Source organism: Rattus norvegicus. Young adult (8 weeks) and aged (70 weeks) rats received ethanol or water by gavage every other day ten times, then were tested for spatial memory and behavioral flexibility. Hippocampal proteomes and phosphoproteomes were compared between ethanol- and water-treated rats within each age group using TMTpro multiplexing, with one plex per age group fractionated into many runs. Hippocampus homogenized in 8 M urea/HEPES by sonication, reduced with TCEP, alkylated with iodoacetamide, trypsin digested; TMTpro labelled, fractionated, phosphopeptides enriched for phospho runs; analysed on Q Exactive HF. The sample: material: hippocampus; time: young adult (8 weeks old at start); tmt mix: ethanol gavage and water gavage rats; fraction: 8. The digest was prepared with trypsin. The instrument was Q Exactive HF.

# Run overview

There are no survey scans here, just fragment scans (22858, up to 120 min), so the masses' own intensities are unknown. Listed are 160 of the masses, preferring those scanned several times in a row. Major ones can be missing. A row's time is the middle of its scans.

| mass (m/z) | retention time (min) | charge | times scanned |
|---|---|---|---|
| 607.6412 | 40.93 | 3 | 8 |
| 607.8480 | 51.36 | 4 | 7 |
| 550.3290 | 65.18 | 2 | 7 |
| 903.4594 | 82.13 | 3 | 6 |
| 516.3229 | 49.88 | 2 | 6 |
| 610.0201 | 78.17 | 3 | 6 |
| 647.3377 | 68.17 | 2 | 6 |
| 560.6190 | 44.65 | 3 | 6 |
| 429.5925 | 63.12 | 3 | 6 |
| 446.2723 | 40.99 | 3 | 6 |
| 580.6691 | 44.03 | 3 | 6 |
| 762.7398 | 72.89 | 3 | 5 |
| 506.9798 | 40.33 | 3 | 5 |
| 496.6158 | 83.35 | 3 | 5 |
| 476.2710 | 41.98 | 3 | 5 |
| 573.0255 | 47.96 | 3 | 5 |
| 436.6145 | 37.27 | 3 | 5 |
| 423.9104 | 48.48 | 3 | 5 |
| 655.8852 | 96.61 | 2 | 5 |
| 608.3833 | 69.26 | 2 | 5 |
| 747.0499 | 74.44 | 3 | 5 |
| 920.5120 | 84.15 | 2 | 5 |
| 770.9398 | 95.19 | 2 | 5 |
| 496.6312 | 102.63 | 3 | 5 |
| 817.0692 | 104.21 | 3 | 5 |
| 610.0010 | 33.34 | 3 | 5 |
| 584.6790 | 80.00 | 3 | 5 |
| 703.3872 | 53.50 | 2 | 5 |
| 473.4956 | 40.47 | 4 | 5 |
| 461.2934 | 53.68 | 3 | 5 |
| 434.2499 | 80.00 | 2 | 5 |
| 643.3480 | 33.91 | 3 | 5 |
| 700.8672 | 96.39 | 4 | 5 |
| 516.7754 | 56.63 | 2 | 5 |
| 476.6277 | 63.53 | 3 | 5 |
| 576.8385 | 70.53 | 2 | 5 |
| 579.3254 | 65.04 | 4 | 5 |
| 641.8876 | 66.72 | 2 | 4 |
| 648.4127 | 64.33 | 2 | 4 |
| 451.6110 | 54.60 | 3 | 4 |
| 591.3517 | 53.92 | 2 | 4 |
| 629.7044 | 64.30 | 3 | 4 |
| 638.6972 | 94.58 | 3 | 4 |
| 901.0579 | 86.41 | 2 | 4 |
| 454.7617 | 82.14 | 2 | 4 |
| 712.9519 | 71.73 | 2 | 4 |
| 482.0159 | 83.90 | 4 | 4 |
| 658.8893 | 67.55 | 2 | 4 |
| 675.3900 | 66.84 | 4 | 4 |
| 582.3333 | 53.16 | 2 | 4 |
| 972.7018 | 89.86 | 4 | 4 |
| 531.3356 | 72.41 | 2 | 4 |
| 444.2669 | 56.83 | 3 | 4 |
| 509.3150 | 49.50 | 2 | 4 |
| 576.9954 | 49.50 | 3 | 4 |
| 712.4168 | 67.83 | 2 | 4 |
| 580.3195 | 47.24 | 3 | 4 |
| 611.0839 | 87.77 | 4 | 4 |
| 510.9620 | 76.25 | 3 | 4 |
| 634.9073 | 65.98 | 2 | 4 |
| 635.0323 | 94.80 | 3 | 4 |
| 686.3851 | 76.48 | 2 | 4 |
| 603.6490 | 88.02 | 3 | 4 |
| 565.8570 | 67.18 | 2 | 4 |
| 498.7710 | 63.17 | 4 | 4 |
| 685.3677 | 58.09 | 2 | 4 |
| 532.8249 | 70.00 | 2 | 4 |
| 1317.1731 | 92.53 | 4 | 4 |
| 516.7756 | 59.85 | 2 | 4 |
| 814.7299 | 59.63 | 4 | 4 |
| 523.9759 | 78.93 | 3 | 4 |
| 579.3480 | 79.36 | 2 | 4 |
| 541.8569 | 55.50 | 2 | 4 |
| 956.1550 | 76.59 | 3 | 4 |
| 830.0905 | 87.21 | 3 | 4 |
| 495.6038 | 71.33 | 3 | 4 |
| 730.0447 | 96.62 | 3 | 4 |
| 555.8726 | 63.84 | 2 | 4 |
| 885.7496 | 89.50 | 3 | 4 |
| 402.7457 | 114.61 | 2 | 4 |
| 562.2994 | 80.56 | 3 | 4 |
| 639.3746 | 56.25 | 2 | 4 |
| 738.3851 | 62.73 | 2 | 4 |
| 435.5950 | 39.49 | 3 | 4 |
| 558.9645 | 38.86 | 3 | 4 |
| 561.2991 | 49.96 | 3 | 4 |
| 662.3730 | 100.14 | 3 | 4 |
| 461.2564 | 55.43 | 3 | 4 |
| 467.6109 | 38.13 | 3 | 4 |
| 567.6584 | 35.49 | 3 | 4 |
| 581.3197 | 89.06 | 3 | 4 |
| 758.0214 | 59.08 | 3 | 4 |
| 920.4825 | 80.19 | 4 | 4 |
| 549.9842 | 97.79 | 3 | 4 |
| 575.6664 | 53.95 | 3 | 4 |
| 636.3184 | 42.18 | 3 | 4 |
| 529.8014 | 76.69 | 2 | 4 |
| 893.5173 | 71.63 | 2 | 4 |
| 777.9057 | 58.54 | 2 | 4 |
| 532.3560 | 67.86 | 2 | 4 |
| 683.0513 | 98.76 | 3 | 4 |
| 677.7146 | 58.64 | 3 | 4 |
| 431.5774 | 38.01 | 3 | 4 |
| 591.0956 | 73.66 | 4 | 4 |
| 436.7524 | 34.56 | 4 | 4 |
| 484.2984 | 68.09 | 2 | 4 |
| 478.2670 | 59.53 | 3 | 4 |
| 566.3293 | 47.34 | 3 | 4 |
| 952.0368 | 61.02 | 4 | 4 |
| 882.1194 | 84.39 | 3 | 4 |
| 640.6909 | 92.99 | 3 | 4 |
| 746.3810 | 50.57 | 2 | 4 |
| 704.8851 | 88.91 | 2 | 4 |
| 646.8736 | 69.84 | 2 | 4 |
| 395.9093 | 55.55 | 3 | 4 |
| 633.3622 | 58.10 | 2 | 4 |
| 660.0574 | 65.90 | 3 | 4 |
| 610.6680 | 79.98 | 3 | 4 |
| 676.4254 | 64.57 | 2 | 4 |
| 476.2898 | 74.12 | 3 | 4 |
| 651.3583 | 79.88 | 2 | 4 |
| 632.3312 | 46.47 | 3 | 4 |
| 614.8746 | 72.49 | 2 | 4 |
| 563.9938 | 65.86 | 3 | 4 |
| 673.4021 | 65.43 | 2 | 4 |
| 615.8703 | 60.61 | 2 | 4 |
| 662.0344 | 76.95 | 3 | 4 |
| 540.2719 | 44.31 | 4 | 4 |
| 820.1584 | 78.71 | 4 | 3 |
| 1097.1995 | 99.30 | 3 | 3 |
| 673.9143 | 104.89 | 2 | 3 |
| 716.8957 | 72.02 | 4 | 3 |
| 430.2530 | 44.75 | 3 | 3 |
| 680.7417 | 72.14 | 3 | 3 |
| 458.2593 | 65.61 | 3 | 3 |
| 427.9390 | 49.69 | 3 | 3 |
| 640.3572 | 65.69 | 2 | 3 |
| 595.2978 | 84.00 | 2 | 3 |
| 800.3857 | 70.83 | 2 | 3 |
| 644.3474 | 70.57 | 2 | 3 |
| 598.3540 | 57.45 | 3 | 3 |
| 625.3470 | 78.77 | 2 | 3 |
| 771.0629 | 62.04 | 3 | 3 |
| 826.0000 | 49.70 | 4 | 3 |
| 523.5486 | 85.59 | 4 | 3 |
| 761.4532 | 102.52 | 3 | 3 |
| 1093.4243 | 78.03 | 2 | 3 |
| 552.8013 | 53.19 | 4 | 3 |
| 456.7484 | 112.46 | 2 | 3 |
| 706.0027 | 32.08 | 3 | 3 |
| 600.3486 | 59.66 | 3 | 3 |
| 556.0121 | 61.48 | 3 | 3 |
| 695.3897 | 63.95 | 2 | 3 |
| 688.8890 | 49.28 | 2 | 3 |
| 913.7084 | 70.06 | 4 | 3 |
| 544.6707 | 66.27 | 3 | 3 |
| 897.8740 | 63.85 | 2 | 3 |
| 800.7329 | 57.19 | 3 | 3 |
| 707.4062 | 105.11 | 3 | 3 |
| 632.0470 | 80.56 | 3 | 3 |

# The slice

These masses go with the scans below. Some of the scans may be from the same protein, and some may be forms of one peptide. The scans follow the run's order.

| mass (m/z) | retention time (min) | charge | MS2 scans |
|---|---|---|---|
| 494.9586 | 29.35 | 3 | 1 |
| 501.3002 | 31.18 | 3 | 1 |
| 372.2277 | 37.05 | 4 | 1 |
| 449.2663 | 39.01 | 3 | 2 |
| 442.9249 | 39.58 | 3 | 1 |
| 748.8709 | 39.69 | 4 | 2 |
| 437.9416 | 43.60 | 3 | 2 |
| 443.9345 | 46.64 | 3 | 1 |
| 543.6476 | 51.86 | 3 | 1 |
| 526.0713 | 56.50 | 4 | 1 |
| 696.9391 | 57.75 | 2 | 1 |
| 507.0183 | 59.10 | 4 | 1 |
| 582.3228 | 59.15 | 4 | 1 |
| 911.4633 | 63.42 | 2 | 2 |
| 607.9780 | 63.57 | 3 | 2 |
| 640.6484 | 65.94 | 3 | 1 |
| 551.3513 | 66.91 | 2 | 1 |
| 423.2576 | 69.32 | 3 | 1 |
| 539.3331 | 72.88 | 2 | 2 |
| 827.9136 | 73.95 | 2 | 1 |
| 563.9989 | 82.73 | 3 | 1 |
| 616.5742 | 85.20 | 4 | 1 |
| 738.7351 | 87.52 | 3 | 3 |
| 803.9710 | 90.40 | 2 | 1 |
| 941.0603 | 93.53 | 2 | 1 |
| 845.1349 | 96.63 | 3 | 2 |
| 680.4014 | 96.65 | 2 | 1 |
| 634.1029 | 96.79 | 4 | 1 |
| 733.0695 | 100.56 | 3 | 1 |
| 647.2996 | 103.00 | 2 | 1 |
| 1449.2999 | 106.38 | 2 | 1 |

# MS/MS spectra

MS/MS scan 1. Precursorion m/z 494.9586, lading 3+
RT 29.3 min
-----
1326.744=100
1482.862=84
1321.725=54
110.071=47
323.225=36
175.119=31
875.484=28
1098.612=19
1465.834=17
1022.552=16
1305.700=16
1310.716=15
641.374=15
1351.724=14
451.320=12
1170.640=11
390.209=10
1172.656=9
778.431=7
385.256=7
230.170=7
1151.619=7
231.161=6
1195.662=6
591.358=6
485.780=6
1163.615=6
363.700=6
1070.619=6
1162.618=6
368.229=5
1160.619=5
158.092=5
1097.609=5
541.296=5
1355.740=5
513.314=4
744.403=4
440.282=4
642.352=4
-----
Annotated peaks:
- 175.119: y1 +R
- 385.256: y3 +PL
- 513.314: y4 +Q
- 641.374: y5 +Q
- 778.431: y6 +H
- 875.484: y7 +P
- 1022.552: y8 +F
- 231.161: b1 2+ +[+304.2071]-R
- 485.780: b5 2+
- 1098.612: b6 +Q
- 1195.662: b7 +P
- 158.092: y1-NH3
- 368.229: y3-NH3
- 591.358: b2-NH3
- 541.296: b6-NH3 2+
- 1070.619: a6
- 1482.862: precursor
- 110.071: immonium H
Best match: [+304.2071]-RFPHQQPLR
Probability: 99%
Lower-ranked matches: n/a
Protein: Large ribosomal subunit protein mL38 (Mrpl38, Q5PQN9)

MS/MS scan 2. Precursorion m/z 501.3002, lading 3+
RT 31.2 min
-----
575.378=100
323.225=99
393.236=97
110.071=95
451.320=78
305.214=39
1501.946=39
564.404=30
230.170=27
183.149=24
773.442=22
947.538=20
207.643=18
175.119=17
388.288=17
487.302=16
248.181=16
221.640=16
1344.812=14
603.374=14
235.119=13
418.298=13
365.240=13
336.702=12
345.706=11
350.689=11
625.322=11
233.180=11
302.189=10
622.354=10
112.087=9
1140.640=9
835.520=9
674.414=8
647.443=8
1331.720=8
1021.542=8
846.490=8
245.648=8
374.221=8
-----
Annotated peaks:
- 451.320: y1 +K[+304.2071]
- 564.404: y2 +I
- 393.236: b3 +RVH
- 245.648: b4 2+ +P
- 603.374: b5 +I
- 302.189: b5 2+
- 345.706: b6 2+ +S
- 647.443: y3-CH4SO
- 835.520: y5-CH4SO
- 336.702: b6-H2O 2+
- 773.442: b7-H2O
- 365.240: a3
- 575.378: a5
- 110.071: immonium H
- 112.087: immonium R-NH3
- 305.214: cleaved tag
Best match: RVHPISTM[+15.9949]IK[+304.2071]
Probability: 99%
Lower-ranked matches: n/a
Protein: L-lactate dehydrogenase A chain (Ldha, P04642)

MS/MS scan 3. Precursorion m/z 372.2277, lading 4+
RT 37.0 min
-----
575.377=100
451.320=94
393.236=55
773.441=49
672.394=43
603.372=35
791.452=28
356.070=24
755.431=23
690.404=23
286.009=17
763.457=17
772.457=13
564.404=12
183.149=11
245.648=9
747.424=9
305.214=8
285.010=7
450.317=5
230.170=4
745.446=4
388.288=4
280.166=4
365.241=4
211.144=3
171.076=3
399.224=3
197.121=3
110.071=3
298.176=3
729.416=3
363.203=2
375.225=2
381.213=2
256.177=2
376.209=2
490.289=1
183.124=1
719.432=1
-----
Against scan 2, the neutral mass is about 16.00 Da lighter. Shared peaks include scan 2's b3, b4 2+, b5, y1 and y2.
Annotated peaks:
- 451.320: y1 +K[+304.2071]
- 564.404: y2 +I
- 256.177: b2 +RV
- 393.236: b3 +H
- 197.121: b3 2+
- 490.289: b4 +P
- 245.648: b4 2+
- 603.372: b5 +I
- 690.404: b6 +S
- 791.452: b7 +T
- 375.225: b3-H2O
- 376.209: b3-NH3
- 672.394: b6-H2O
- 773.441: b7-H2O
- 365.241: a3
- 575.377: a5
- 763.457: a7
- 183.149: int(PI-CO)
- 211.144: int(PI)
- 280.166: int(PIS-H2O)
- 298.176: int(PIS)
- 399.224: int(PIST)
- 110.071: immonium H
- 305.214: cleaved tag
Best match: RVHPISTMIK[+304.2071]
Probability: 99%
Lower-ranked matches: n/a
Protein: L-lactate dehydrogenase A chain (Ldha, P04642)

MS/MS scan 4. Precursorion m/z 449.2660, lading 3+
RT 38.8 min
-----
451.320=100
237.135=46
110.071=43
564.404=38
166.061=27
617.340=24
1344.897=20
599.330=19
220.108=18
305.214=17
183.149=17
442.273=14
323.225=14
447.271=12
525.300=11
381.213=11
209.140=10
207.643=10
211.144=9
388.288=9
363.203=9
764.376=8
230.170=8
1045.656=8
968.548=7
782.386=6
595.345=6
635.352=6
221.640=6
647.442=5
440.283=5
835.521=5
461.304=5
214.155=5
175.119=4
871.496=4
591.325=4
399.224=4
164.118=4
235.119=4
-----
Against scan 2, the neutral mass is about 156.10 Da lighter. Shared peaks include scan 2's y1 and y2. Moved by the same mass: scan 2's b3 to 237.135 (b2 here), b5 to 447.271 (b4 here).
Annotated peaks:
- 451.320: y1 +K[+304.2071]
- 564.404: y2 +I
- 237.135: b2 +VH
- 447.271: b4 +PI
- 635.352: b6 +ST
- 782.386: b7 +M[+15.9949]
- 647.442: y3-CH4SO
- 835.521: y5-CH4SO
- 1045.656: y7-CH4SO
- 617.340: b6-H2O
- 764.376: b7-H2O
- 209.140: a2
- 183.149: int(PI-CO)
- 211.144: int(PI)
- 235.119: int(HP)
- 399.224: int(PIST)
- 110.071: immonium H
- 305.214: cleaved tag
Best match: VHPISTM[+15.9949]IK[+304.2071]
Probability: 99%
Lower-ranked matches: n/a
Protein: L-lactate dehydrogenase A chain (Ldha, P04642)

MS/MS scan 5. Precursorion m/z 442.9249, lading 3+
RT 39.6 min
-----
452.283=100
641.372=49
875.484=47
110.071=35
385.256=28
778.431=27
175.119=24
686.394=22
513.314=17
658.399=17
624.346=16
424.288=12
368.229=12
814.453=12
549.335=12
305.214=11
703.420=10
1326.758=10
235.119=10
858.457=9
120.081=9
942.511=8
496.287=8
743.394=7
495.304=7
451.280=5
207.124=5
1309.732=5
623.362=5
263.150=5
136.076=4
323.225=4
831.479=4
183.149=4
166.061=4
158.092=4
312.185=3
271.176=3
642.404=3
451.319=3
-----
Against scan 1, this peptide measures about 156.10 Da lighter. The peaks in common include scan 1's y1, y3, y4, y5, y6 and y7. Shifted by that mass: scan 1's b6 to 942.511 (b5 here).
Annotated peaks:
- 175.119: y1 +R
- 385.256: y3 +PL
- 513.314: y4 +Q
- 641.372: y5 +Q
- 778.431: y6 +H
- 875.484: y7 +P
- 452.283: b1 +[+304.2071]-F
- 549.335: b2 +P
- 686.394: b3 +H
- 814.453: b4 +Q
- 942.511: b5 +Q
- 158.092: y1-NH3
- 271.176: y2-NH3
- 368.229: y3-NH3
- 495.304: y4-H2O
- 496.287: y4-NH3
- 624.346: y5-NH3
- 858.457: y7-NH3
- 424.288: a1
- 658.399: a3
- 1326.758: precursor
- 207.124: int(PH-CO)
- 235.119: int(PH)
- 110.071: immonium H
- 120.081: immonium F
- 305.214: cleaved tag
Best match: [+304.2071]-FPHQQPLR
Probability: 99%
Lower-ranked matches: n/a
Protein: Large ribosomal subunit protein mL38 (Mrpl38, Q5PQN9)

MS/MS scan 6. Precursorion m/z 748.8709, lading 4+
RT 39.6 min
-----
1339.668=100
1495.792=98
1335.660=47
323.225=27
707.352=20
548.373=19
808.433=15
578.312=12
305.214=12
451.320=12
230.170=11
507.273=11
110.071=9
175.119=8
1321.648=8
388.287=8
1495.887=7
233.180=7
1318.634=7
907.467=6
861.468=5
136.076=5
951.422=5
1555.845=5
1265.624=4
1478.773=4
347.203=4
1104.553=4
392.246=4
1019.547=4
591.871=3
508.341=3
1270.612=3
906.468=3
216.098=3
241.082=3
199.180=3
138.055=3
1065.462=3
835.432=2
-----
Annotated peaks: nothing assigned
Best match: not identified

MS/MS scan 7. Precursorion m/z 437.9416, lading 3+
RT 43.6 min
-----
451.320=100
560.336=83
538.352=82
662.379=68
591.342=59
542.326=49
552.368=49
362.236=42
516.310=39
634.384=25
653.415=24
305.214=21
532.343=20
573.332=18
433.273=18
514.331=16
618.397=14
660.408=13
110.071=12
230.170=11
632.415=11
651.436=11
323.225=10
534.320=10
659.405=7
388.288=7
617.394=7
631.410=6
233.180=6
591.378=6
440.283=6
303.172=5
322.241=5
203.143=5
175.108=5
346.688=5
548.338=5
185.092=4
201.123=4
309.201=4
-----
Annotated peaks:
- 451.320: y1 +K[+304.2071]
- 552.368: y2 +T
- 653.415: y3 +T
- 362.236: b1 +[+304.2071]-G
- 560.336: b3 +PT
- 659.405: b4 +V
- 542.326: b3-H2O
- 532.343: a3
- 631.410: a4
- 201.123: int(TV)
- 305.214: cleaved tag
Best match: [+304.2071]-GPTVTTK[+304.2071]
Probability: 85%
Lower-ranked matches: n/a
Protein: Phospholipid-transporting ATPase (Atp9a, A0A8I6GI47)

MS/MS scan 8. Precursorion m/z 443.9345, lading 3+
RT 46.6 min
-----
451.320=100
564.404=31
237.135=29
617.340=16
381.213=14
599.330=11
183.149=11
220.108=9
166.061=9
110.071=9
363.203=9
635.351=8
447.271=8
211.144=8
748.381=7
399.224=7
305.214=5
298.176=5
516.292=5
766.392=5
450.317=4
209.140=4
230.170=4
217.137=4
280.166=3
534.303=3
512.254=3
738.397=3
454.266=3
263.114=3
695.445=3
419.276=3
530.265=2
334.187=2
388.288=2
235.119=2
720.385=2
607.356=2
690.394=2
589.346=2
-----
Compared with scan 4, the neutral mass is about 15.99 Da lighter. The peaks in common include scan 4's b2, b4, b6, y1 and y2. Shifted by that mass: scan 4's b7 to 766.392.
Annotated peaks:
- 451.320: y1 +K[+304.2071]
- 564.404: y2 +I
- 695.445: y3 +M
- 237.135: b2 +VH
- 334.187: b3 +P
- 447.271: b4 +I
- 534.303: b5 +S
- 635.351: b6 +T
- 766.392: b7 +M
- 607.356: y8-NH3 2+
- 516.292: b5-H2O
- 617.340: b6-H2O
- 748.381: b7-H2O
- 209.140: a2
- 419.276: a4
- 738.397: a7
- 183.149: int(PI-CO)
- 211.144: int(PI)
- 235.119: int(HP)
- 280.166: int(PIS-H2O)
- 298.176: int(PIS)
- 399.224: int(PIST)
- 530.265: int(PISTM)
- 110.071: immonium H
- 305.214: cleaved tag
Best match: VHPISTMIK[+304.2071]
Probability: 99%
Lower-ranked matches: n/a
Protein: L-lactate dehydrogenase A chain (Ldha, P04642)

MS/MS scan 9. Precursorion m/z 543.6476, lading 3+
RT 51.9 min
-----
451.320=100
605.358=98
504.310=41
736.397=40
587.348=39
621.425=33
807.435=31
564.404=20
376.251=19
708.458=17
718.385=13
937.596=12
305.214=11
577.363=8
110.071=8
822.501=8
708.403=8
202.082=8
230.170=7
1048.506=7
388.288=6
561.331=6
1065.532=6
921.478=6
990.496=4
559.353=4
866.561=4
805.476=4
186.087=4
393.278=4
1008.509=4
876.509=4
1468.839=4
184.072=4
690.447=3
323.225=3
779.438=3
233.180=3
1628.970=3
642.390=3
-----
Annotated peaks:
- 451.320: y1 +K[+304.2071]
- 564.404: y2 +I
- 621.425: y3 +G
- 708.458: y4 +S
- 822.501: y5 +N
- 376.251: b1 +[+304.2071]-A
- 504.310: b2 +Q
- 605.358: b3 +T
- 736.397: b4 +M
- 807.435: b5 +A
- 921.478: b6 +N
- 1008.509: b7 +S
- 1065.532: b8 +G
- 690.447: y4-H2O
- 805.476: y5-NH3
- 876.509: y6-NH3
- 587.348: b3-H2O
- 718.385: b4-H2O
- 990.496: b7-H2O
- 1048.506: b8-NH3
- 577.363: a3
- 708.403: a4
- 779.438: a5
- 184.072: int(NS-H2O)
- 186.087: int(AN)
- 202.082: int(NS)
- 305.214: cleaved tag
Best match: [+304.2071]-AQTMANSGIK[+304.2071]
Probability: 99%
Lower-ranked matches: n/a
Protein: Aminoacyl tRNA synthetase complex-interacting multifunctional protein 1 (Aimp1, Q4G079)

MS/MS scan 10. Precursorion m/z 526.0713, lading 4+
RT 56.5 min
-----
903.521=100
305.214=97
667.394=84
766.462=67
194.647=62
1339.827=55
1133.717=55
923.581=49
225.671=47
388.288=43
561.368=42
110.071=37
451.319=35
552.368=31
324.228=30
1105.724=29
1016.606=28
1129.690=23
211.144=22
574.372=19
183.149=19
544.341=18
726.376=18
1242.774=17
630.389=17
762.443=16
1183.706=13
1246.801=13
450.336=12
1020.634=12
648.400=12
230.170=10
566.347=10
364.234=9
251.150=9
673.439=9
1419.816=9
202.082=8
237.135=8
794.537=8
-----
Annotated peaks:
- 451.319: y1 +K[+304.2071]
- 552.368: y2 +T
- 667.394: y3 +D
- 766.462: y4 +V
- 903.521: y5 +H
- 1016.606: y6 +I
- 1129.690: y7 +L
- 1242.774: y8 +L
- 1339.827: y9 +P
- 561.368: b2 +K[+304.2071]Q
- 648.400: b3 +S
- 762.443: b4 +N
- 544.341: b2-NH3
- 630.389: b3-H2O
- 183.149: int(PL-CO)
- 202.082: int(SN)
- 211.144: int(PL)
- 237.135: int(HV)
- 251.150: int(IH)
- 324.228: int(PLL)
- 364.234: int(LIH)
- 574.372: int(PLLIH)
- 673.439: int(PLLIHV)
- 110.071: immonium H
- 305.214: cleaved tag
Best match: K[+304.2071]QSNPLLIHVDTK[+304.2071]
Probability: 65%
Lower-ranked matches: [+304.2071]-KQSNPLLIHVDTK[+304.2071] 35%
Protein: Prolyl endopeptidase (Prep, O70196)

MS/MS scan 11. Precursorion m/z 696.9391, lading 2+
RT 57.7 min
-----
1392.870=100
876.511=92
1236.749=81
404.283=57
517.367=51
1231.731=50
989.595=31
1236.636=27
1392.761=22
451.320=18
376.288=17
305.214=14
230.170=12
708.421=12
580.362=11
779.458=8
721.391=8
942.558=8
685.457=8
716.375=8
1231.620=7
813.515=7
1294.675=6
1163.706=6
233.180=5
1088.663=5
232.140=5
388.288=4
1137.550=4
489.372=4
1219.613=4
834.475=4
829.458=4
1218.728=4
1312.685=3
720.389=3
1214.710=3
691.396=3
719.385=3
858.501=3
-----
Annotated peaks:
- 451.320: y1 +K[+304.2071]
- 580.362: y2 +E
- 708.421: y3 +Q
- 779.458: y4 +A
- 876.511: y5 +P
- 989.595: y6 +L
- 404.283: b1 +[+304.2071]-V
- 517.367: b2 +L
- 685.457: b4 +PA
- 813.515: b5 +Q
- 942.558: b6 +E
- 691.396: y3-NH3
- 858.501: y5-H2O
- 376.288: a1
- 489.372: a2
- 1392.870: precursor
- 305.214: cleaved tag
Best match: [+304.2071]-VLPAQEK[+304.2071]
Probability: 99%
Lower-ranked matches: n/a
Protein: Leiomodin-1 (Lmod1, A0A0G2K0D3)

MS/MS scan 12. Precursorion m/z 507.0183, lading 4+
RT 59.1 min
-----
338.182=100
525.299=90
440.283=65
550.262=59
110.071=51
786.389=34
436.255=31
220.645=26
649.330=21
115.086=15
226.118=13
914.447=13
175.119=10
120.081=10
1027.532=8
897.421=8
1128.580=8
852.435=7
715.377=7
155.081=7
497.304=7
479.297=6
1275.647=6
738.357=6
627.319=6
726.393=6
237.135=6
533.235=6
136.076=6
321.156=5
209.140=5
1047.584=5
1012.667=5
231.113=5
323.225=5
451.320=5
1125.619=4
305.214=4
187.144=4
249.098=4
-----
Annotated peaks:
- 175.119: y1 +R
- 338.182: y2 +Y
- 550.262: y4 +PD
- 649.330: y5 +V
- 786.389: y6 +H
- 914.447: y7 +Q
- 1027.532: y8 +L
- 1128.580: y9 +T
- 1275.647: y10 +F
- 525.299: b2 +[+304.2071]-YG
- 321.156: y2-NH3
- 533.235: y4-NH3
- 897.421: y7-NH3
- 440.283: a1
- 497.304: a2
- 155.081: int(GP)
- 209.140: int(HV-CO)
- 226.118: int(PQ)
- 237.135: int(HV)
- 715.377: int(PQFTLQ)
- 110.071: immonium H
- 120.081: immonium F
- 136.076: immonium Y
- 305.214: cleaved tag
Best match: [+304.2071]-YGPQFTLQHVPDYR
Probability: 99%
Lower-ranked matches: n/a
Protein: Protocadherin gamma-C5 (Pcdhgc5, C6JUM5)

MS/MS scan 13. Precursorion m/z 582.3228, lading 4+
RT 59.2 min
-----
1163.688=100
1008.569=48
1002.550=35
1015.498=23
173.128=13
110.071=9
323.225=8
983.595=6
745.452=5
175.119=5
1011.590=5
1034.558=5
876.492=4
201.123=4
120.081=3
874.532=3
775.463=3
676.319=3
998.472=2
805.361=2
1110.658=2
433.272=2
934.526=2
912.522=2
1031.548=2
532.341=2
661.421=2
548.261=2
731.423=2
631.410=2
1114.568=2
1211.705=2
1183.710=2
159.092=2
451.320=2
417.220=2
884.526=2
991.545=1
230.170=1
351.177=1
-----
Annotated peaks:
- 175.119: y1 +R
- 417.220: y3 +QN
- 548.261: y4 +M
- 676.319: y5 +Q
- 805.361: y6 +E
- 1015.498: y8 +PL
- 1114.568: y9 +V
- 1211.705: b9
- 998.472: y8-NH3
- 1183.710: a9
- 110.071: immonium H
Best match: [+304.2071]-TVVSGLVNHVPLEQMQNR isolated at M+1
Probability: 90%
Lower-ranked matches: n/a
Protein: Aminoacyl tRNA synthetase complex-interacting multifunctional protein 1 (Aimp1, Q4G079)

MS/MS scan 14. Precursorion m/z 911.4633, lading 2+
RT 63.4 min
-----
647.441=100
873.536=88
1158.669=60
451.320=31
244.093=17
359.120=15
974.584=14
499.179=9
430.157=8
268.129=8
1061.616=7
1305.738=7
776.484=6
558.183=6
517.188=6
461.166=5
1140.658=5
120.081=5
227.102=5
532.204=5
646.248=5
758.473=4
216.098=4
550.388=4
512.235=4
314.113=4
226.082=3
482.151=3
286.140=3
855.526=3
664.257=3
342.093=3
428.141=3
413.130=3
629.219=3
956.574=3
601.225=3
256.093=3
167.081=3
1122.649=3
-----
Annotated peaks:
- 451.320: y1 +K[+304.2071]
- 550.388: y2 +V
- 647.441: y3 +P
- 776.484: y4 +E
- 873.536: y5 +P
- 974.584: y6 +T
- 1061.616: y7 +S
- 1158.669: y8 +P
- 1305.738: y9 +F
- 244.093: b2 +NE
- 359.120: b3 +D
- 430.157: b4 +A
- 517.188: b5 +S
- 664.257: b6 +F
- 758.473: y4-H2O
- 855.526: y5-H2O
- 956.574: y6-H2O
- 1140.658: y8-H2O
- 226.082: b2-H2O
- 342.093: b3-NH3
- 413.130: b4-NH3
- 499.179: b5-H2O
- 646.248: b6-H2O
- 216.098: a2
- 227.102: int(PE)
- 268.129: int(PST-H2O)
- 286.140: int(PST)
- 512.235: int(PSTPE)
- 120.081: immonium F
Best match: NEDASFPSTPEPVK[+304.2071]
Probability: 99%
Lower-ranked matches: n/a
Protein: Reticulon-4 (Rtn4, Q9JK11)

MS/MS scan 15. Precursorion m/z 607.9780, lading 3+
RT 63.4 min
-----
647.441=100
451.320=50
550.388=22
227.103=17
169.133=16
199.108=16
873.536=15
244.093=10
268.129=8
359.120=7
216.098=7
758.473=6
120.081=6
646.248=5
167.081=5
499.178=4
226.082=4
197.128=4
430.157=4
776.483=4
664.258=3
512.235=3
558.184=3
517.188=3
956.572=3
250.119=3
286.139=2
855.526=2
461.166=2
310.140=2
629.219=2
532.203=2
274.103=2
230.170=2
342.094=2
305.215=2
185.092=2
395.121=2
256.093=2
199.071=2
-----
The same neutral mass as scan 14, at another charge and at about the same time. Recurring here: that scan's b4, b5, b6, y1, y2, y3, y4 and y5.
Annotated peaks:
- 451.320: y1 +K[+304.2071]
- 550.388: y2 +V
- 647.441: y3 +P
- 776.483: y4 +E
- 873.536: y5 +P
- 244.093: b2 +NE
- 359.120: b3 +D
- 430.157: b4 +A
- 517.188: b5 +S
- 664.258: b6 +F
- 758.473: y4-H2O
- 855.526: y5-H2O
- 956.572: y6-H2O
- 226.082: b2-H2O
- 342.094: b3-NH3
- 499.178: b5-H2O
- 646.248: b6-H2O
- 216.098: a2
- 167.081: int(PS-H2O)
- 169.133: int(PV-CO)
- 185.092: int(PS)
- 197.128: int(PV)
- 199.108: int(TP)
- 227.103: int(PE)
- 256.093: int(DAS-H2O)
- 268.129: int(PST-H2O)
- 274.103: int(DAS)
- 286.139: int(PST)
- 512.235: int(PSTPE)
- 120.081: immonium F
- 305.215: cleaved tag
Best match: NEDASFPSTPEPVK[+304.2071]
Probability: 99%
Lower-ranked matches: n/a
Protein: Reticulon-4 (Rtn4, Q9JK11)

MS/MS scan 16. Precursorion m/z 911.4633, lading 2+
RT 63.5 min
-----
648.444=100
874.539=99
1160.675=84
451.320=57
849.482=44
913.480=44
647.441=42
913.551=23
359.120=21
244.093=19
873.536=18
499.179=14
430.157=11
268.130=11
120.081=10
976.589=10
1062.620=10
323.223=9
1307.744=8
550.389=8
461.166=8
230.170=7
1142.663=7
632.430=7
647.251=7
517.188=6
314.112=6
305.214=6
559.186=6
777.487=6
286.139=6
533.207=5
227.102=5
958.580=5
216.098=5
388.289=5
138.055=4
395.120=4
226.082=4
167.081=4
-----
Same precursor as scan 14 and at about the same time. Recurring here: scan 14's b2, b3, b4, b5, y1, y2, y3 and y5.
Annotated peaks:
- 451.320: y1 +K[+304.2071]
- 550.389: y2 +V
- 647.441: y3 +P
- 873.536: y5 +PE
- 244.093: b2 +NE
- 359.120: b3 +D
- 430.157: b4 +A
- 517.188: b5 +S
- 226.082: b2-H2O
- 499.179: b5-H2O
- 216.098: a2
- 268.130: int(PST-H2O)
- 286.139: int(PST)
- 120.081: immonium F
- 305.214: cleaved tag
Best match: NEDASFPSTPEPVK[+304.2071]
Probability: 99%
Lower-ranked matches: n/a
Protein: Reticulon-4 (Rtn4, Q9JK11)

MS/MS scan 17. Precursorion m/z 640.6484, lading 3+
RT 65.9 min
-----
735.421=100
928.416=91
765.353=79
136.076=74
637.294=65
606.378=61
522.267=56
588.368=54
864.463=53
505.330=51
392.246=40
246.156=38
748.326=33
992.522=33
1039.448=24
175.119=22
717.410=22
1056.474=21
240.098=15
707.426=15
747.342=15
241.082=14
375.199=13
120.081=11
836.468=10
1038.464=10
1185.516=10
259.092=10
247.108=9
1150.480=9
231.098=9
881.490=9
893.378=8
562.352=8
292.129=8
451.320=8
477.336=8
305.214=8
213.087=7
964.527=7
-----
Annotated peaks:
- 175.119: y1 +R
- 246.156: y2 +A
- 375.199: y3 +E
- 522.267: y4 +F
- 637.294: y5 +D
- 765.353: y6 +Q
- 928.416: y7 +Y
- 1056.474: y8 +Q
- 1185.516: y9 +E
- 392.246: b1 +[+304.2071]-S
- 505.330: b2 +L
- 606.378: b3 +T
- 735.421: b4 +E
- 864.463: b5 +E
- 992.522: b6 +Q
- 747.342: y6-H2O
- 748.326: y6-NH3
- 1038.464: y8-H2O
- 1039.448: y8-NH3
- 588.368: b3-H2O
- 717.410: b4-H2O
- 477.336: a2
- 707.426: a4
- 836.468: a5
- 964.527: a6
- 213.087: int(TE-H2O)
- 231.098: int(TE)
- 241.082: int(EE-H2O)
- 259.092: int(EE)
- 292.129: int(QY)
- 120.081: immonium F
- 136.076: immonium Y
- 305.214: cleaved tag
Best match: [+304.2071]-SLTEEQYQDFEAR
Probability: 99%
Lower-ranked matches: n/a
Protein: Phospholipid-transporting ATPase (Atp9a, A0A8I6GI47)

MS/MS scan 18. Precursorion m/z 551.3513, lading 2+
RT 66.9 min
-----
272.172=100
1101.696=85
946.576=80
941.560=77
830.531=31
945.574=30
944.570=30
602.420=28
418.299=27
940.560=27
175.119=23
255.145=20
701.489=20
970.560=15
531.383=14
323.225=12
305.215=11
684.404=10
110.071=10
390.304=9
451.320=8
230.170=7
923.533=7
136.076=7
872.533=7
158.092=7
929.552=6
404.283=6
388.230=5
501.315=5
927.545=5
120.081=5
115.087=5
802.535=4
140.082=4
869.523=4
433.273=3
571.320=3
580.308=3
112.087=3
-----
Annotated peaks:
- 175.119: y1 +R
- 272.172: y2 +P
- 571.320: y5 +AVE
- 684.404: y6 +L
- 418.299: b1 +[+304.2071]-I
- 531.383: b2 +L
- 602.420: b3 +A
- 701.489: b4 +V
- 830.531: b5 +E
- 158.092: y1-NH3
- 255.145: y2-NH3
- 390.304: a1
- 802.535: a5
- 1101.696: precursor
- 112.087: immonium R-NH3
- 305.215: cleaved tag
Best match: [+304.2071]-ILAVEPR
Probability: 99%
Lower-ranked matches: n/a
Protein: tRNA (guanine(26)-N(2))-dimethyltransferase (Trmt1, A0A140UHW6)

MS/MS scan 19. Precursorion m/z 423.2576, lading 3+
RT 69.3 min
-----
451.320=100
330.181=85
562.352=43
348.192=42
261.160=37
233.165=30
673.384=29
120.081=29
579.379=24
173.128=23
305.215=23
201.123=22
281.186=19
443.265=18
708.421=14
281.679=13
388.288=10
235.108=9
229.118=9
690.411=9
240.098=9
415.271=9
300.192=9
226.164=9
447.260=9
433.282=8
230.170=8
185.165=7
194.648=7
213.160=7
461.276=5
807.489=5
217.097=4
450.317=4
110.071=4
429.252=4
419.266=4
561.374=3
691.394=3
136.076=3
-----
Annotated peaks:
- 451.320: y1 +K[+304.2071]
- 226.164: y1 2+
- 579.379: y2 +Q
- 708.421: y3 +E
- 807.489: y4 +V
- 261.160: b2 +IF
- 348.192: b3 +S
- 461.276: b4 +I
- 562.352: y2-NH3
- 281.679: y2-NH3 2+
- 690.411: y3-H2O
- 691.394: y3-NH3
- 330.181: b3-H2O
- 443.265: b4-H2O
- 233.165: a2
- 433.282: a4
- 173.128: int(SI-CO)
- 185.165: int(IV-CO)
- 201.123: int(SI)
- 213.160: int(IV)
- 217.097: int(FS-H2O)
- 229.118: int(VE)
- 235.108: int(FS)
- 300.192: int(SIV)
- 447.260: int(FSIV)
- 120.081: immonium F
- 305.215: cleaved tag
Best match: IFSIVEQK[+304.2071]
Probability: 99%
Lower-ranked matches: n/a
Protein: Histidine--tRNA ligase, cytoplasmic (Hars1, Q4QQV4)

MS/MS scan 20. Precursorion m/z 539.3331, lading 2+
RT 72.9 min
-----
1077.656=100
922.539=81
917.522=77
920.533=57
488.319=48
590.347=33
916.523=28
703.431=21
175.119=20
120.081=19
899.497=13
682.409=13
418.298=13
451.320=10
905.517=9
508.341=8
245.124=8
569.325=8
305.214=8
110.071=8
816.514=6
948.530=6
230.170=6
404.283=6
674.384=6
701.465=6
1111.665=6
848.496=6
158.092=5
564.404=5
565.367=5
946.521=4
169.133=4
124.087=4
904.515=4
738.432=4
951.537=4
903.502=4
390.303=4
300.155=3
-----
Annotated peaks:
- 175.119: y1 +R
- 488.319: y4 +LLS
- 674.384: y6 +AD
- 404.283: b1 +[+304.2071]-V
- 590.347: b3 +AD
- 703.431: b4 +L
- 816.514: b5 +L
- 158.092: y1-NH3
- 245.124: y2-NH3
- 1077.656: precursor
- 300.155: int(ADL)
- 305.214: cleaved tag
Best match: [+304.2071]-VADLLSR
Probability: 98%
Lower-ranked matches: n/a
Protein: Protocadherin gamma-C5 (Pcdhgc5, C6JUM5)

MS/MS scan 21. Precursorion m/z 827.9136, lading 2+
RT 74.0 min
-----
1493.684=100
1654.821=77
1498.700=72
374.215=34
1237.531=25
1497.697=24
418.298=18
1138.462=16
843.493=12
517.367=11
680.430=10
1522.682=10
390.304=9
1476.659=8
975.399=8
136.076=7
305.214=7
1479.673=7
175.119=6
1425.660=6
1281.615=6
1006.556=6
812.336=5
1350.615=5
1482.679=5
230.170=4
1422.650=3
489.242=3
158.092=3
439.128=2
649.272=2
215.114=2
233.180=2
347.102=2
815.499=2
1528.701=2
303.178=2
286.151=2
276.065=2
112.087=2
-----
Annotated peaks:
- 175.119: y1 +R
- 303.178: y3 +AG
- 374.215: y4 +A
- 489.242: y5 +D
- 649.272: y6 +C[+57.0215]
- 812.336: y7 +Y
- 975.399: y8 +Y
- 1138.462: y9 +Y
- 1237.531: y10 +V
- 418.298: b1 +[+304.2071]-I
- 517.367: b2 +V
- 680.430: b3 +Y
- 843.493: b4 +Y
- 1006.556: b5 +Y
- 1281.615: b7 +C[+57.0215]D
- 158.092: y1-NH3
- 215.114: y2-NH3
- 286.151: y3-NH3
- 390.304: a1
- 815.499: a4
- 1654.821: precursor
- 347.102: int(C[+57.0215]DA)
- 439.128: int(YC[+57.0215]D)
- 112.087: immonium R-NH3
- 136.076: immonium Y
- 305.214: cleaved tag
Best match: [+304.2071]-IVYYYC[+57.0215]DAAGR
Probability: 99%
Lower-ranked matches: n/a
Protein: Phosphoacetylglucosamine mutase (Pgm3, A0A9K3Y705)

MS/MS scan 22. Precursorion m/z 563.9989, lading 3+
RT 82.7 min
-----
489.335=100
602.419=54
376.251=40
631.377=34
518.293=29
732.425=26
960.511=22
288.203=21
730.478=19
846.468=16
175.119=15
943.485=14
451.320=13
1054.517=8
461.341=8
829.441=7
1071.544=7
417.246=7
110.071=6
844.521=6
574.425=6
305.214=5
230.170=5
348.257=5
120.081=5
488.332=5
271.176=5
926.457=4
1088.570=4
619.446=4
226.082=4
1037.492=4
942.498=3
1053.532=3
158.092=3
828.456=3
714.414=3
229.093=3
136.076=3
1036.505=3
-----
Annotated peaks:
- 175.119: y1 +R
- 288.203: y2 +L
- 417.246: y3 +E
- 518.293: y4 +T
- 631.377: y5 +L
- 732.425: y6 +T
- 846.468: y7 +N
- 960.511: y8 +N
- 1088.570: y9 +Q
- 376.251: b1 +[+304.2071]-A
- 489.335: b2 +L
- 602.419: b3 +L
- 730.478: b4 +Q
- 844.521: b5 +N
- 158.092: y1-NH3
- 271.176: y2-NH3
- 714.414: y6-H2O
- 828.456: y7-H2O
- 829.441: y7-NH3
- 942.498: y8-H2O
- 943.485: y8-NH3
- 1071.544: y9-NH3
- 348.257: a1
- 461.341: a2
- 574.425: a3
- 229.093: int(NN)
- 305.214: cleaved tag
Best match: [+304.2071]-ALLQNNTLTELR
Probability: 99%
Lower-ranked matches: n/a
Protein: Leiomodin-1 (Lmod1, A0A0G2K0D3)

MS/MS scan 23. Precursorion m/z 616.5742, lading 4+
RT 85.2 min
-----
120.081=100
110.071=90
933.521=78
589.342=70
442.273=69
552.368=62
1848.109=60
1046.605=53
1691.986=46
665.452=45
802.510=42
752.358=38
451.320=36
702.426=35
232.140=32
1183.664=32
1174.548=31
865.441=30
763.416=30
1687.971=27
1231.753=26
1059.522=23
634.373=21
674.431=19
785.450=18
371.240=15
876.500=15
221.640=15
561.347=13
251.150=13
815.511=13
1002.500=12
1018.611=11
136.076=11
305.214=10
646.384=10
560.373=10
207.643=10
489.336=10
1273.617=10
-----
Annotated peaks:
- 232.140: y2 +GR
- 752.358: y6
- 865.441: y7 +L
- 1002.500: y8 +H
- 1059.522: y9 +G
- 1174.548: y10 +D
- 1273.617: y11 +V
- 442.273: b1 +[+304.2071]-H
- 221.640: b1 2+
- 589.342: b2 +F
- 702.426: b3 +I
- 815.511: b4 +L
- 561.347: a2
- 674.431: a3
- 251.150: int(HL)
- 110.071: immonium H
- 120.081: immonium F
- 136.076: immonium Y
- 305.214: cleaved tag
Best match: [+304.2071]-HFILFNNVDGHLYELDGR
Probability: 99%
Lower-ranked matches: n/a
Protein: Ubiquitin carboxyl-terminal hydrolase isozyme L1 (Uchl1, Q00981)

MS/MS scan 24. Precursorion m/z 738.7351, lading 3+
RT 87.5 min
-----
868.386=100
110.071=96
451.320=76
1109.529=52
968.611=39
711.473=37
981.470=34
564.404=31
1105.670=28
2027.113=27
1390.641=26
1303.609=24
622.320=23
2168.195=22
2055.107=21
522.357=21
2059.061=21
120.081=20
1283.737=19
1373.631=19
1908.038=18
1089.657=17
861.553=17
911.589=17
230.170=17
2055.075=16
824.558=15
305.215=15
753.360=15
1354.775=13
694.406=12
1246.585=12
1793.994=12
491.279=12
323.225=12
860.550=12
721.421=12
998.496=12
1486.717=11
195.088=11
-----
Annotated peaks:
- 451.320: y1 +K[+304.2071]
- 564.404: y2 +L
- 711.473: y3 +F
- 824.558: y4 +L
- 911.589: y5 +S
- 968.611: y6 +G
- 1105.670: y7 +H
- 491.279: b2 +[+304.2071]-GE
- 622.320: b3 +M
- 753.360: b4 +M
- 868.386: b5 +D
- 981.470: b6 +L
- 1109.529: b7 +Q
- 1246.585: b8 +H
- 1303.609: b9 +G
- 1390.641: b10 +S
- 195.088: int(HG)
- 110.071: immonium H
- 120.081: immonium F
- 305.215: cleaved tag
Best match: [+304.2071]-GEMMDLQHGSLFLK[+304.2071]
Probability: 99%
Lower-ranked matches: n/a
Protein: L-lactate dehydrogenase A chain (Ldha, P04642)

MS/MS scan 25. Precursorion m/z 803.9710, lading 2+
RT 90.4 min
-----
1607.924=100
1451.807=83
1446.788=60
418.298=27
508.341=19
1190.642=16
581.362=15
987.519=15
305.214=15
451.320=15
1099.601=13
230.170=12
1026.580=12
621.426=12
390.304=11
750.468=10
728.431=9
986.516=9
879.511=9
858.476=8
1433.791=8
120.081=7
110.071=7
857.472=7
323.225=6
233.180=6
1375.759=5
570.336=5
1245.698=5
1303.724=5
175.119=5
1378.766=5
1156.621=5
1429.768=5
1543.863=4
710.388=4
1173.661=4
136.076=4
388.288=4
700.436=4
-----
Annotated peaks:
- 451.320: y1 +K[+304.2071]
- 508.341: y2 +G
- 621.426: y3 +L
- 750.468: y4 +E
- 879.511: y5 +E
- 1026.580: y6 +F
- 418.298: b1 +[+304.2071]-L
- 581.362: b2 +Y
- 728.431: b3 +F
- 857.472: b4 +E
- 986.516: b5 +E
- 1099.601: b6 +L
- 1156.621: b7 +G
- 390.304: a1
- 700.436: a3
- 120.081: immonium F
- 136.076: immonium Y
- 305.214: cleaved tag
Best match: [+304.2071]-LYFEELGK[+304.2071]
Probability: 99%
Lower-ranked matches: n/a
Protein: Polypeptide N-acetylgalactosaminyltransferase (Galnt2, D3ZFD2)

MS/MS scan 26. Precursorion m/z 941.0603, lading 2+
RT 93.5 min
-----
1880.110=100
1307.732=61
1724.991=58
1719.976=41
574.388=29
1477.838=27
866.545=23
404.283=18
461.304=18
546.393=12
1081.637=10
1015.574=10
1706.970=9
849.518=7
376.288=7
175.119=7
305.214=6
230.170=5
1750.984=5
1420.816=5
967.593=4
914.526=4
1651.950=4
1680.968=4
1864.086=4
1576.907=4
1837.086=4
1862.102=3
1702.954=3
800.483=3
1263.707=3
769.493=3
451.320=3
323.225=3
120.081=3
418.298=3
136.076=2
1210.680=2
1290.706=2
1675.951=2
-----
Annotated peaks:
- 175.119: y1 +R
- 769.493: y7
- 866.545: y8 +P
- 967.593: y9 +T
- 1081.637: y10 +N
- 1210.680: y11 +E
- 1307.732: y12 +P
- 1420.816: y13 +L
- 1477.838: y14 +G
- 404.283: b1 +[+304.2071]-V
- 461.304: b2 +G
- 574.388: b3 +L
- 800.483: b5 +PE
- 914.526: b6 +N
- 1015.574: b7 +T
- 849.518: y8-NH3
- 1290.706: y12-NH3
- 376.288: a1
- 546.393: a3
- 305.214: cleaved tag
Best match: [+304.2071]-VGLPENTPPGTLLLR
Probability: 99%
Lower-ranked matches: n/a
Protein: Protocadherin gamma-C5 (Pcdhgc5, C6JUM5)

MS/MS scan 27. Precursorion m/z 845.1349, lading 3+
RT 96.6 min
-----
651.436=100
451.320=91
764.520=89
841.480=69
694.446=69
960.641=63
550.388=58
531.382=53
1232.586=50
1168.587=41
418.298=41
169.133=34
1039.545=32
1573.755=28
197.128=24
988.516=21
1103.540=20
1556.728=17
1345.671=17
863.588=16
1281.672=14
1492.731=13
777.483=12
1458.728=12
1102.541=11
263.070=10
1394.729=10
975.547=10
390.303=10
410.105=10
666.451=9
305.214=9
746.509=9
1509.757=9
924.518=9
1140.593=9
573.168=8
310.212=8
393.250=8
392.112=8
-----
Annotated peaks:
- 451.320: y1 +K[+304.2071]
- 550.388: y2 +V
- 651.436: y3 +T
- 764.520: y4 +L
- 863.588: y5 +V
- 960.641: y6 +P
- 418.298: b1 +[+304.2071]-I
- 531.382: b2 +L
- 694.446: b3 +Y
- 841.480: b4 +M[+15.9949]
- 988.516: b5 +M[+15.9949]
- 1103.540: b6 +D
- 1232.586: b7 +E
- 1345.671: b8 +I
- 1573.755: b10 +NN
- 746.509: y4-H2O
- 777.483: b4-CH4SO
- 924.518: b5-CH4SO
- 1039.545: b6-CH4SO
- 1168.587: b7-CH4SO
- 1281.672: b8-CH4SO
- 1509.757: b10-CH4SO
- 1556.728: b10-NH3
- 390.303: a1
- 666.451: a3
- 169.133: int(PV-CO)
- 197.128: int(PV)
- 263.070: int(M[+15.9949]D)
- 310.212: int(PVL)
- 392.112: int(M[+15.9949]DE)
- 410.105: int(M[+15.9949]M[+15.9949]D)
- 573.168: int(YM[+15.9949]M[+15.9949]D)
- 305.214: cleaved tag
Best match: [+304.2071]-ILYM[+15.9949]M[+15.9949]DEINNPVLTVK[+304.2071]
Probability: 99%
Lower-ranked matches: n/a
Protein: Cytochrome c oxidase subunit 2 (Mt-co2, P00406)

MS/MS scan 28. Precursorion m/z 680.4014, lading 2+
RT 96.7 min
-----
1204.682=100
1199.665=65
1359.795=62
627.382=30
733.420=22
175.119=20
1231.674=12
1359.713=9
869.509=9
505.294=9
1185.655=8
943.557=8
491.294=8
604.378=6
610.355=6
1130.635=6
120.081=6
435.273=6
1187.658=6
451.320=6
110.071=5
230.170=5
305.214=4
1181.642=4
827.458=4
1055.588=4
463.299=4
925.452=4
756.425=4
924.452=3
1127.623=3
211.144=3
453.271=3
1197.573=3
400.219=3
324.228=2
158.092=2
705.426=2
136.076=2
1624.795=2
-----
Annotated peaks:
- 175.119: y1 +R
- 627.382: y5
- 756.425: y6 +E
- 869.509: y7 +L
- 491.294: b1 +[+304.2071]-W
- 604.378: b2 +L
- 733.420: b3 +E
- 943.557: b5 +PL
- 158.092: y1-NH3
- 400.219: y3-NH3
- 610.355: y5-NH3
- 463.299: a1
- 705.426: a3
- 1359.795: precursor
- 324.228: int(PLL)
- 453.271: int(LEPL)
- 305.214: cleaved tag
Best match: [+304.2071]-WLEPLLER
Probability: 99%
Lower-ranked matches: n/a
Protein: Polypeptide N-acetylgalactosaminyltransferase (Galnt2, D3ZFD2)

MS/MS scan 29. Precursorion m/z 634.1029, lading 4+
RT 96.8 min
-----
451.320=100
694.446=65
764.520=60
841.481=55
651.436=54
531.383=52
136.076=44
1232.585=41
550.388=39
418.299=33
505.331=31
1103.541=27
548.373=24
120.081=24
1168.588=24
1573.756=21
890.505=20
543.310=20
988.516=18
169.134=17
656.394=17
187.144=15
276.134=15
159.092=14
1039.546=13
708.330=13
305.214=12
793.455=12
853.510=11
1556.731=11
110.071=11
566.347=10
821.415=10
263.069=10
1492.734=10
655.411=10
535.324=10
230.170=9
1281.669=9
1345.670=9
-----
The same neutral mass as scan 27, at another charge and at about the same time. Recurring here: that scan's b6, b7, b8, b10, y1, y2, y3 and y4.
Annotated peaks:
- 451.320: y1 +K[+304.2071]
- 550.388: y2 +V
- 651.436: y3 +T
- 764.520: y4 +L
- 418.299: b1 +[+304.2071]-I
- 531.383: b2 +L
- 694.446: b3 +Y
- 841.481: b4 +M[+15.9949]
- 988.516: b5 +M[+15.9949]
- 1103.541: b6 +D
- 1232.585: b7 +E
- 1345.670: b8 +I
- 1573.756: b10 +NN
- 1039.546: b6-CH4SO
- 1168.588: b7-CH4SO
- 1281.669: b8-CH4SO
- 1556.731: b10-NH3
- 263.069: int(M[+15.9949]D)
- 136.076: immonium Y
- 305.214: cleaved tag
Best match: [+304.2071]-ILYM[+15.9949]M[+15.9949]DEINNPVLTVK[+304.2071]
Probability: 99%
Lower-ranked matches: n/a
Protein: Cytochrome c oxidase subunit 2 (Mt-co2, P00406)

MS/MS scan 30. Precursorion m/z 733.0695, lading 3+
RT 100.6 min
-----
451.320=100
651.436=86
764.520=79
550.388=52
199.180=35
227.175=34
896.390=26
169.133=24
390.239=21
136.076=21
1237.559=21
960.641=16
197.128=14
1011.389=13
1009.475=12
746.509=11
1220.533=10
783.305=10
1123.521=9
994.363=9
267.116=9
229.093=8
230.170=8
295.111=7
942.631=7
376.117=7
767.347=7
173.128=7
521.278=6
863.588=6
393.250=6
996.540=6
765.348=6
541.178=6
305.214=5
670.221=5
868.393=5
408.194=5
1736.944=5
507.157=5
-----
Against scan 29, this peptide measures about 336.20 Da lighter. The peaks in common include that scan's y1, y2, y3 and y4. Shifted by that mass: scan 29's b6 to 767.347, b7 to 896.390, b8 to 1009.475, b10 to 1237.559.
Annotated peaks:
- 451.320: y1 +K[+304.2071]
- 550.388: y2 +V
- 651.436: y3 +T
- 764.520: y4 +L
- 863.588: y5 +V
- 960.641: y6 +P
- 227.175: b2 +IL
- 390.239: b3 +Y
- 521.278: b4 +M
- 767.347: b6 +MD
- 896.390: b7 +E
- 1009.475: b8 +I
- 1123.521: b9 +N
- 1237.559: b10 +N
- 746.509: y4-H2O
- 942.631: y6-H2O
- 1220.533: b10-NH3
- 199.180: a2
- 868.393: a7
- 169.133: int(PV-CO)
- 197.128: int(PV)
- 229.093: int(NN)
- 267.116: int(YM-CO)
- 295.111: int(YM)
- 376.117: int(MDE)
- 408.194: int(LYM)
- 507.157: int(MMDE)
- 541.178: int(YMMD)
- 136.076: immonium Y
- 305.214: cleaved tag
Best match: ILYMMDEINNPVLTVK[+304.2071]
Probability: 99%
Lower-ranked matches: n/a
Protein: Cytochrome c oxidase subunit 2 (Mt-co2, P00406)

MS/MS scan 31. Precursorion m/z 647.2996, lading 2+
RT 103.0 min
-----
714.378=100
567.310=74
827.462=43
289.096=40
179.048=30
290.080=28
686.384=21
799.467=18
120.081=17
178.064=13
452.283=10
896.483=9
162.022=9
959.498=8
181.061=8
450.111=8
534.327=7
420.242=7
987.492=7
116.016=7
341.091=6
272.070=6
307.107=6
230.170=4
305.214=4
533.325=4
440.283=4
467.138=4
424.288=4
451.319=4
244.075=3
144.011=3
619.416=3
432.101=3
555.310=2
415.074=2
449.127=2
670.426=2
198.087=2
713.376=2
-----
Annotated peaks:
- 179.048: y1 +C[+57.0215]
- 307.107: y2 +Q
- 467.138: y3 +C[+57.0215]
- 452.283: b1 +[+304.2071]-F
- 567.310: b2 +D
- 714.378: b3 +F
- 827.462: b4 +L
- 987.492: b5 +C[+57.0215]
- 289.096: y2-H2O
- 290.080: y2-NH3
- 449.127: y3-H2O
- 450.111: y3-NH3
- 424.288: a1
- 686.384: a3
- 799.467: a4
- 959.498: a5
- 120.081: immonium F
- 305.214: cleaved tag
Best match: [+304.2071]-FDFLC[+57.0215]QC[+57.0215]
Probability: 99%
Lower-ranked matches: n/a
Protein: Obg-like ATPase 1 (Ola1, A0JPJ7)

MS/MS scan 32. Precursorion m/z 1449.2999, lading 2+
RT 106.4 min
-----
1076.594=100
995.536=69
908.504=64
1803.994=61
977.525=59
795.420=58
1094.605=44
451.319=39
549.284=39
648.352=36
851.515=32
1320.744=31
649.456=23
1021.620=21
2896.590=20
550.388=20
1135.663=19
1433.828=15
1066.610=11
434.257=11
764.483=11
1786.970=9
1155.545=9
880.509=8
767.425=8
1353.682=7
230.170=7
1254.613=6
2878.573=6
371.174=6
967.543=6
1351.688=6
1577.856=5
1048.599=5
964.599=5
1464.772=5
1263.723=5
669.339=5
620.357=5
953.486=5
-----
Annotated peaks:
- 451.319: y1 +K[+304.2071]
- 550.388: y2 +V
- 649.456: y3 +V
- 764.483: y4 +D
- 851.515: y5 +S
- 964.599: y6 +I
- 1021.620: y7 +G
- 1135.663: y8 +N
- 1263.723: y9 +Q
- 1320.744: y10 +G
- 1433.828: y11 +L
- 1803.994: y14 +PC[+57.0215]I
- 434.257: b1 +[+304.2071]-E
- 549.284: b2 +D
- 648.352: b3 +V
- 795.420: b4 +F
- 908.504: b5 +L
- 995.536: b6 +S
- 1094.605: b7 +V
- 1351.688: b9 +PC[+57.0215]
- 1464.772: b10 +I
- 1577.856: b11 +L
- 1786.970: y14-NH3
- 977.525: b6-H2O
- 1076.594: b7-H2O
- 620.357: a3
- 767.425: a4
- 880.509: a5
- 967.543: a6
- 1066.610: a7
- 371.174: int(PC[+57.0215]I)
- 669.339: int(PC[+57.0215]ILGQ)
Best match: [+304.2071]-EDVFLSVPC[+57.0215]ILGQNGISDVVK[+304.2071]
Probability: 99%
Lower-ranked matches: n/a
Protein: L-lactate dehydrogenase A chain (Ldha, P04642)

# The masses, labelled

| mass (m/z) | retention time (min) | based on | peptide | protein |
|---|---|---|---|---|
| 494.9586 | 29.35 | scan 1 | [+304.2071]-RFPHQQPLR | Mrpl38 |
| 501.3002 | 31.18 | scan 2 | RVHPISTM[+15.9949]IK[+304.2071] | Ldha |
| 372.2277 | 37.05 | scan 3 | RVHPISTMIK[+304.2071] | Ldha |
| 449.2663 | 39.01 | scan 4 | VHPISTM[+15.9949]IK[+304.2071] | Ldha |
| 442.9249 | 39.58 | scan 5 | [+304.2071]-FPHQQPLR | Mrpl38 |
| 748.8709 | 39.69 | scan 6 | unknown | - |
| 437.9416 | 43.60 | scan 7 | [+304.2071]-GPTVTTK[+304.2071] | Atp9a |
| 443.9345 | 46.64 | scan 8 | VHPISTMIK[+304.2071] | Ldha |
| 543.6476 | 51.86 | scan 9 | [+304.2071]-AQTMANSGIK[+304.2071] | Aimp1 |
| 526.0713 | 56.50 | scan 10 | K[+304.2071]QSNPLLIHVDTK[+304.2071] (site uncertain) | Prep |
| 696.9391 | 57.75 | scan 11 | [+304.2071]-VLPAQEK[+304.2071] | Lmod1 |
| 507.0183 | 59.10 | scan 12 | [+304.2071]-YGPQFTLQHVPDYR | Pcdhgc5 |
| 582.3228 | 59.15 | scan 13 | [+304.2071]-TVVSGLVNHVPLEQMQNR isolated at M+1 | Aimp1 |
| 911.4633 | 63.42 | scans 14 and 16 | NEDASFPSTPEPVK[+304.2071] | Rtn4 |
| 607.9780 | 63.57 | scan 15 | NEDASFPSTPEPVK[+304.2071] | Rtn4 |
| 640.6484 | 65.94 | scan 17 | [+304.2071]-SLTEEQYQDFEAR | Atp9a |
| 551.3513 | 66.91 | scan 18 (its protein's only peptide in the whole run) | [+304.2071]-ILAVEPR | Trmt1 (rests on one peptide) |
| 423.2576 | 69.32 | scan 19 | IFSIVEQK[+304.2071] | Hars1 |
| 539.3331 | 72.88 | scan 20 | [+304.2071]-VADLLSR | Pcdhgc5 |
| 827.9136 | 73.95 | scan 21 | [+304.2071]-IVYYYC[+57.0215]DAAGR | Pgm3 |
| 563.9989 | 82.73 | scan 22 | [+304.2071]-ALLQNNTLTELR | Lmod1 |
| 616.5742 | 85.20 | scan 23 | [+304.2071]-HFILFNNVDGHLYELDGR | Uchl1 |
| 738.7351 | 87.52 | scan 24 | [+304.2071]-GEMMDLQHGSLFLK[+304.2071] | Ldha |
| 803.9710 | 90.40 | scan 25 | [+304.2071]-LYFEELGK[+304.2071] | Galnt2 |
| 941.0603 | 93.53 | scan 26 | [+304.2071]-VGLPENTPPGTLLLR | Pcdhgc5 |
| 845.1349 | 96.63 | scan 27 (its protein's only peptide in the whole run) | [+304.2071]-ILYM[+15.9949]M[+15.9949]DEINNPVLTVK[+304.2071] | Mt-co2 (rests on one peptide) |
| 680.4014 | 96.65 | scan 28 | [+304.2071]-WLEPLLER | Galnt2 |
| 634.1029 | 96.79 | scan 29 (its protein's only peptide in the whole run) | [+304.2071]-ILYM[+15.9949]M[+15.9949]DEINNPVLTVK[+304.2071] | Mt-co2 (rests on one peptide) |
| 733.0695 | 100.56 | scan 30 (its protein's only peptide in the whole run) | ILYMMDEINNPVLTVK[+304.2071] | Mt-co2 (rests on one peptide) |
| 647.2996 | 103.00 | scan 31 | [+304.2071]-FDFLC[+57.0215]QC[+57.0215] | Ola1 |
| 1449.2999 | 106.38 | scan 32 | [+304.2071]-EDVFLSVPC[+57.0215]ILGQNGISDVVK[+304.2071] | Ldha |

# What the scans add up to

- Scans 1 and 5: 2 peptides of Large ribosomal subunit protein mL38 (Mrpl38, Q5PQN9). These scans cover residues 356-364 of its 380 residues.
- Scans 2, 3, 4, 8, 24 and 32: 4 peptides of L-lactate dehydrogenase A chain (Ldha, P04642). These scans cover residues 60-73, 269-278 and 285-305 of its 332 residues.
- Scans 7 and 17: 2 peptides of Phospholipid-transporting ATPase (Atp9a, A0A8I6GI47). These scans cover residues 499-505 and 663-675 of its 1105 residues.
- Scans 9 and 13: 2 peptides of Aminoacyl tRNA synthetase complex-interacting multifunctional protein 1 (Aimp1, Q4G079). These scans cover residues 197-214 and 312-321 of its 321 residues.
- Scans 11 and 22: 2 peptides of Leiomodin-1 (Lmod1, A0A0G2K0D3). These scans cover residues 405-416 and 561-567 of its 595 residues.
- Scans 12, 20 and 26: 3 peptides of Protocadherin gamma-C5 (Pcdhgc5, C6JUM5). These scans cover residues 56-62, 249-263 and 891-904 of its 944 residues.
- Scans 25 and 28: 2 peptides of Polypeptide N-acetylgalactosaminyltransferase (Galnt2, D3ZFD2). These scans cover residues 310-317 and 393-400 of its 648 residues.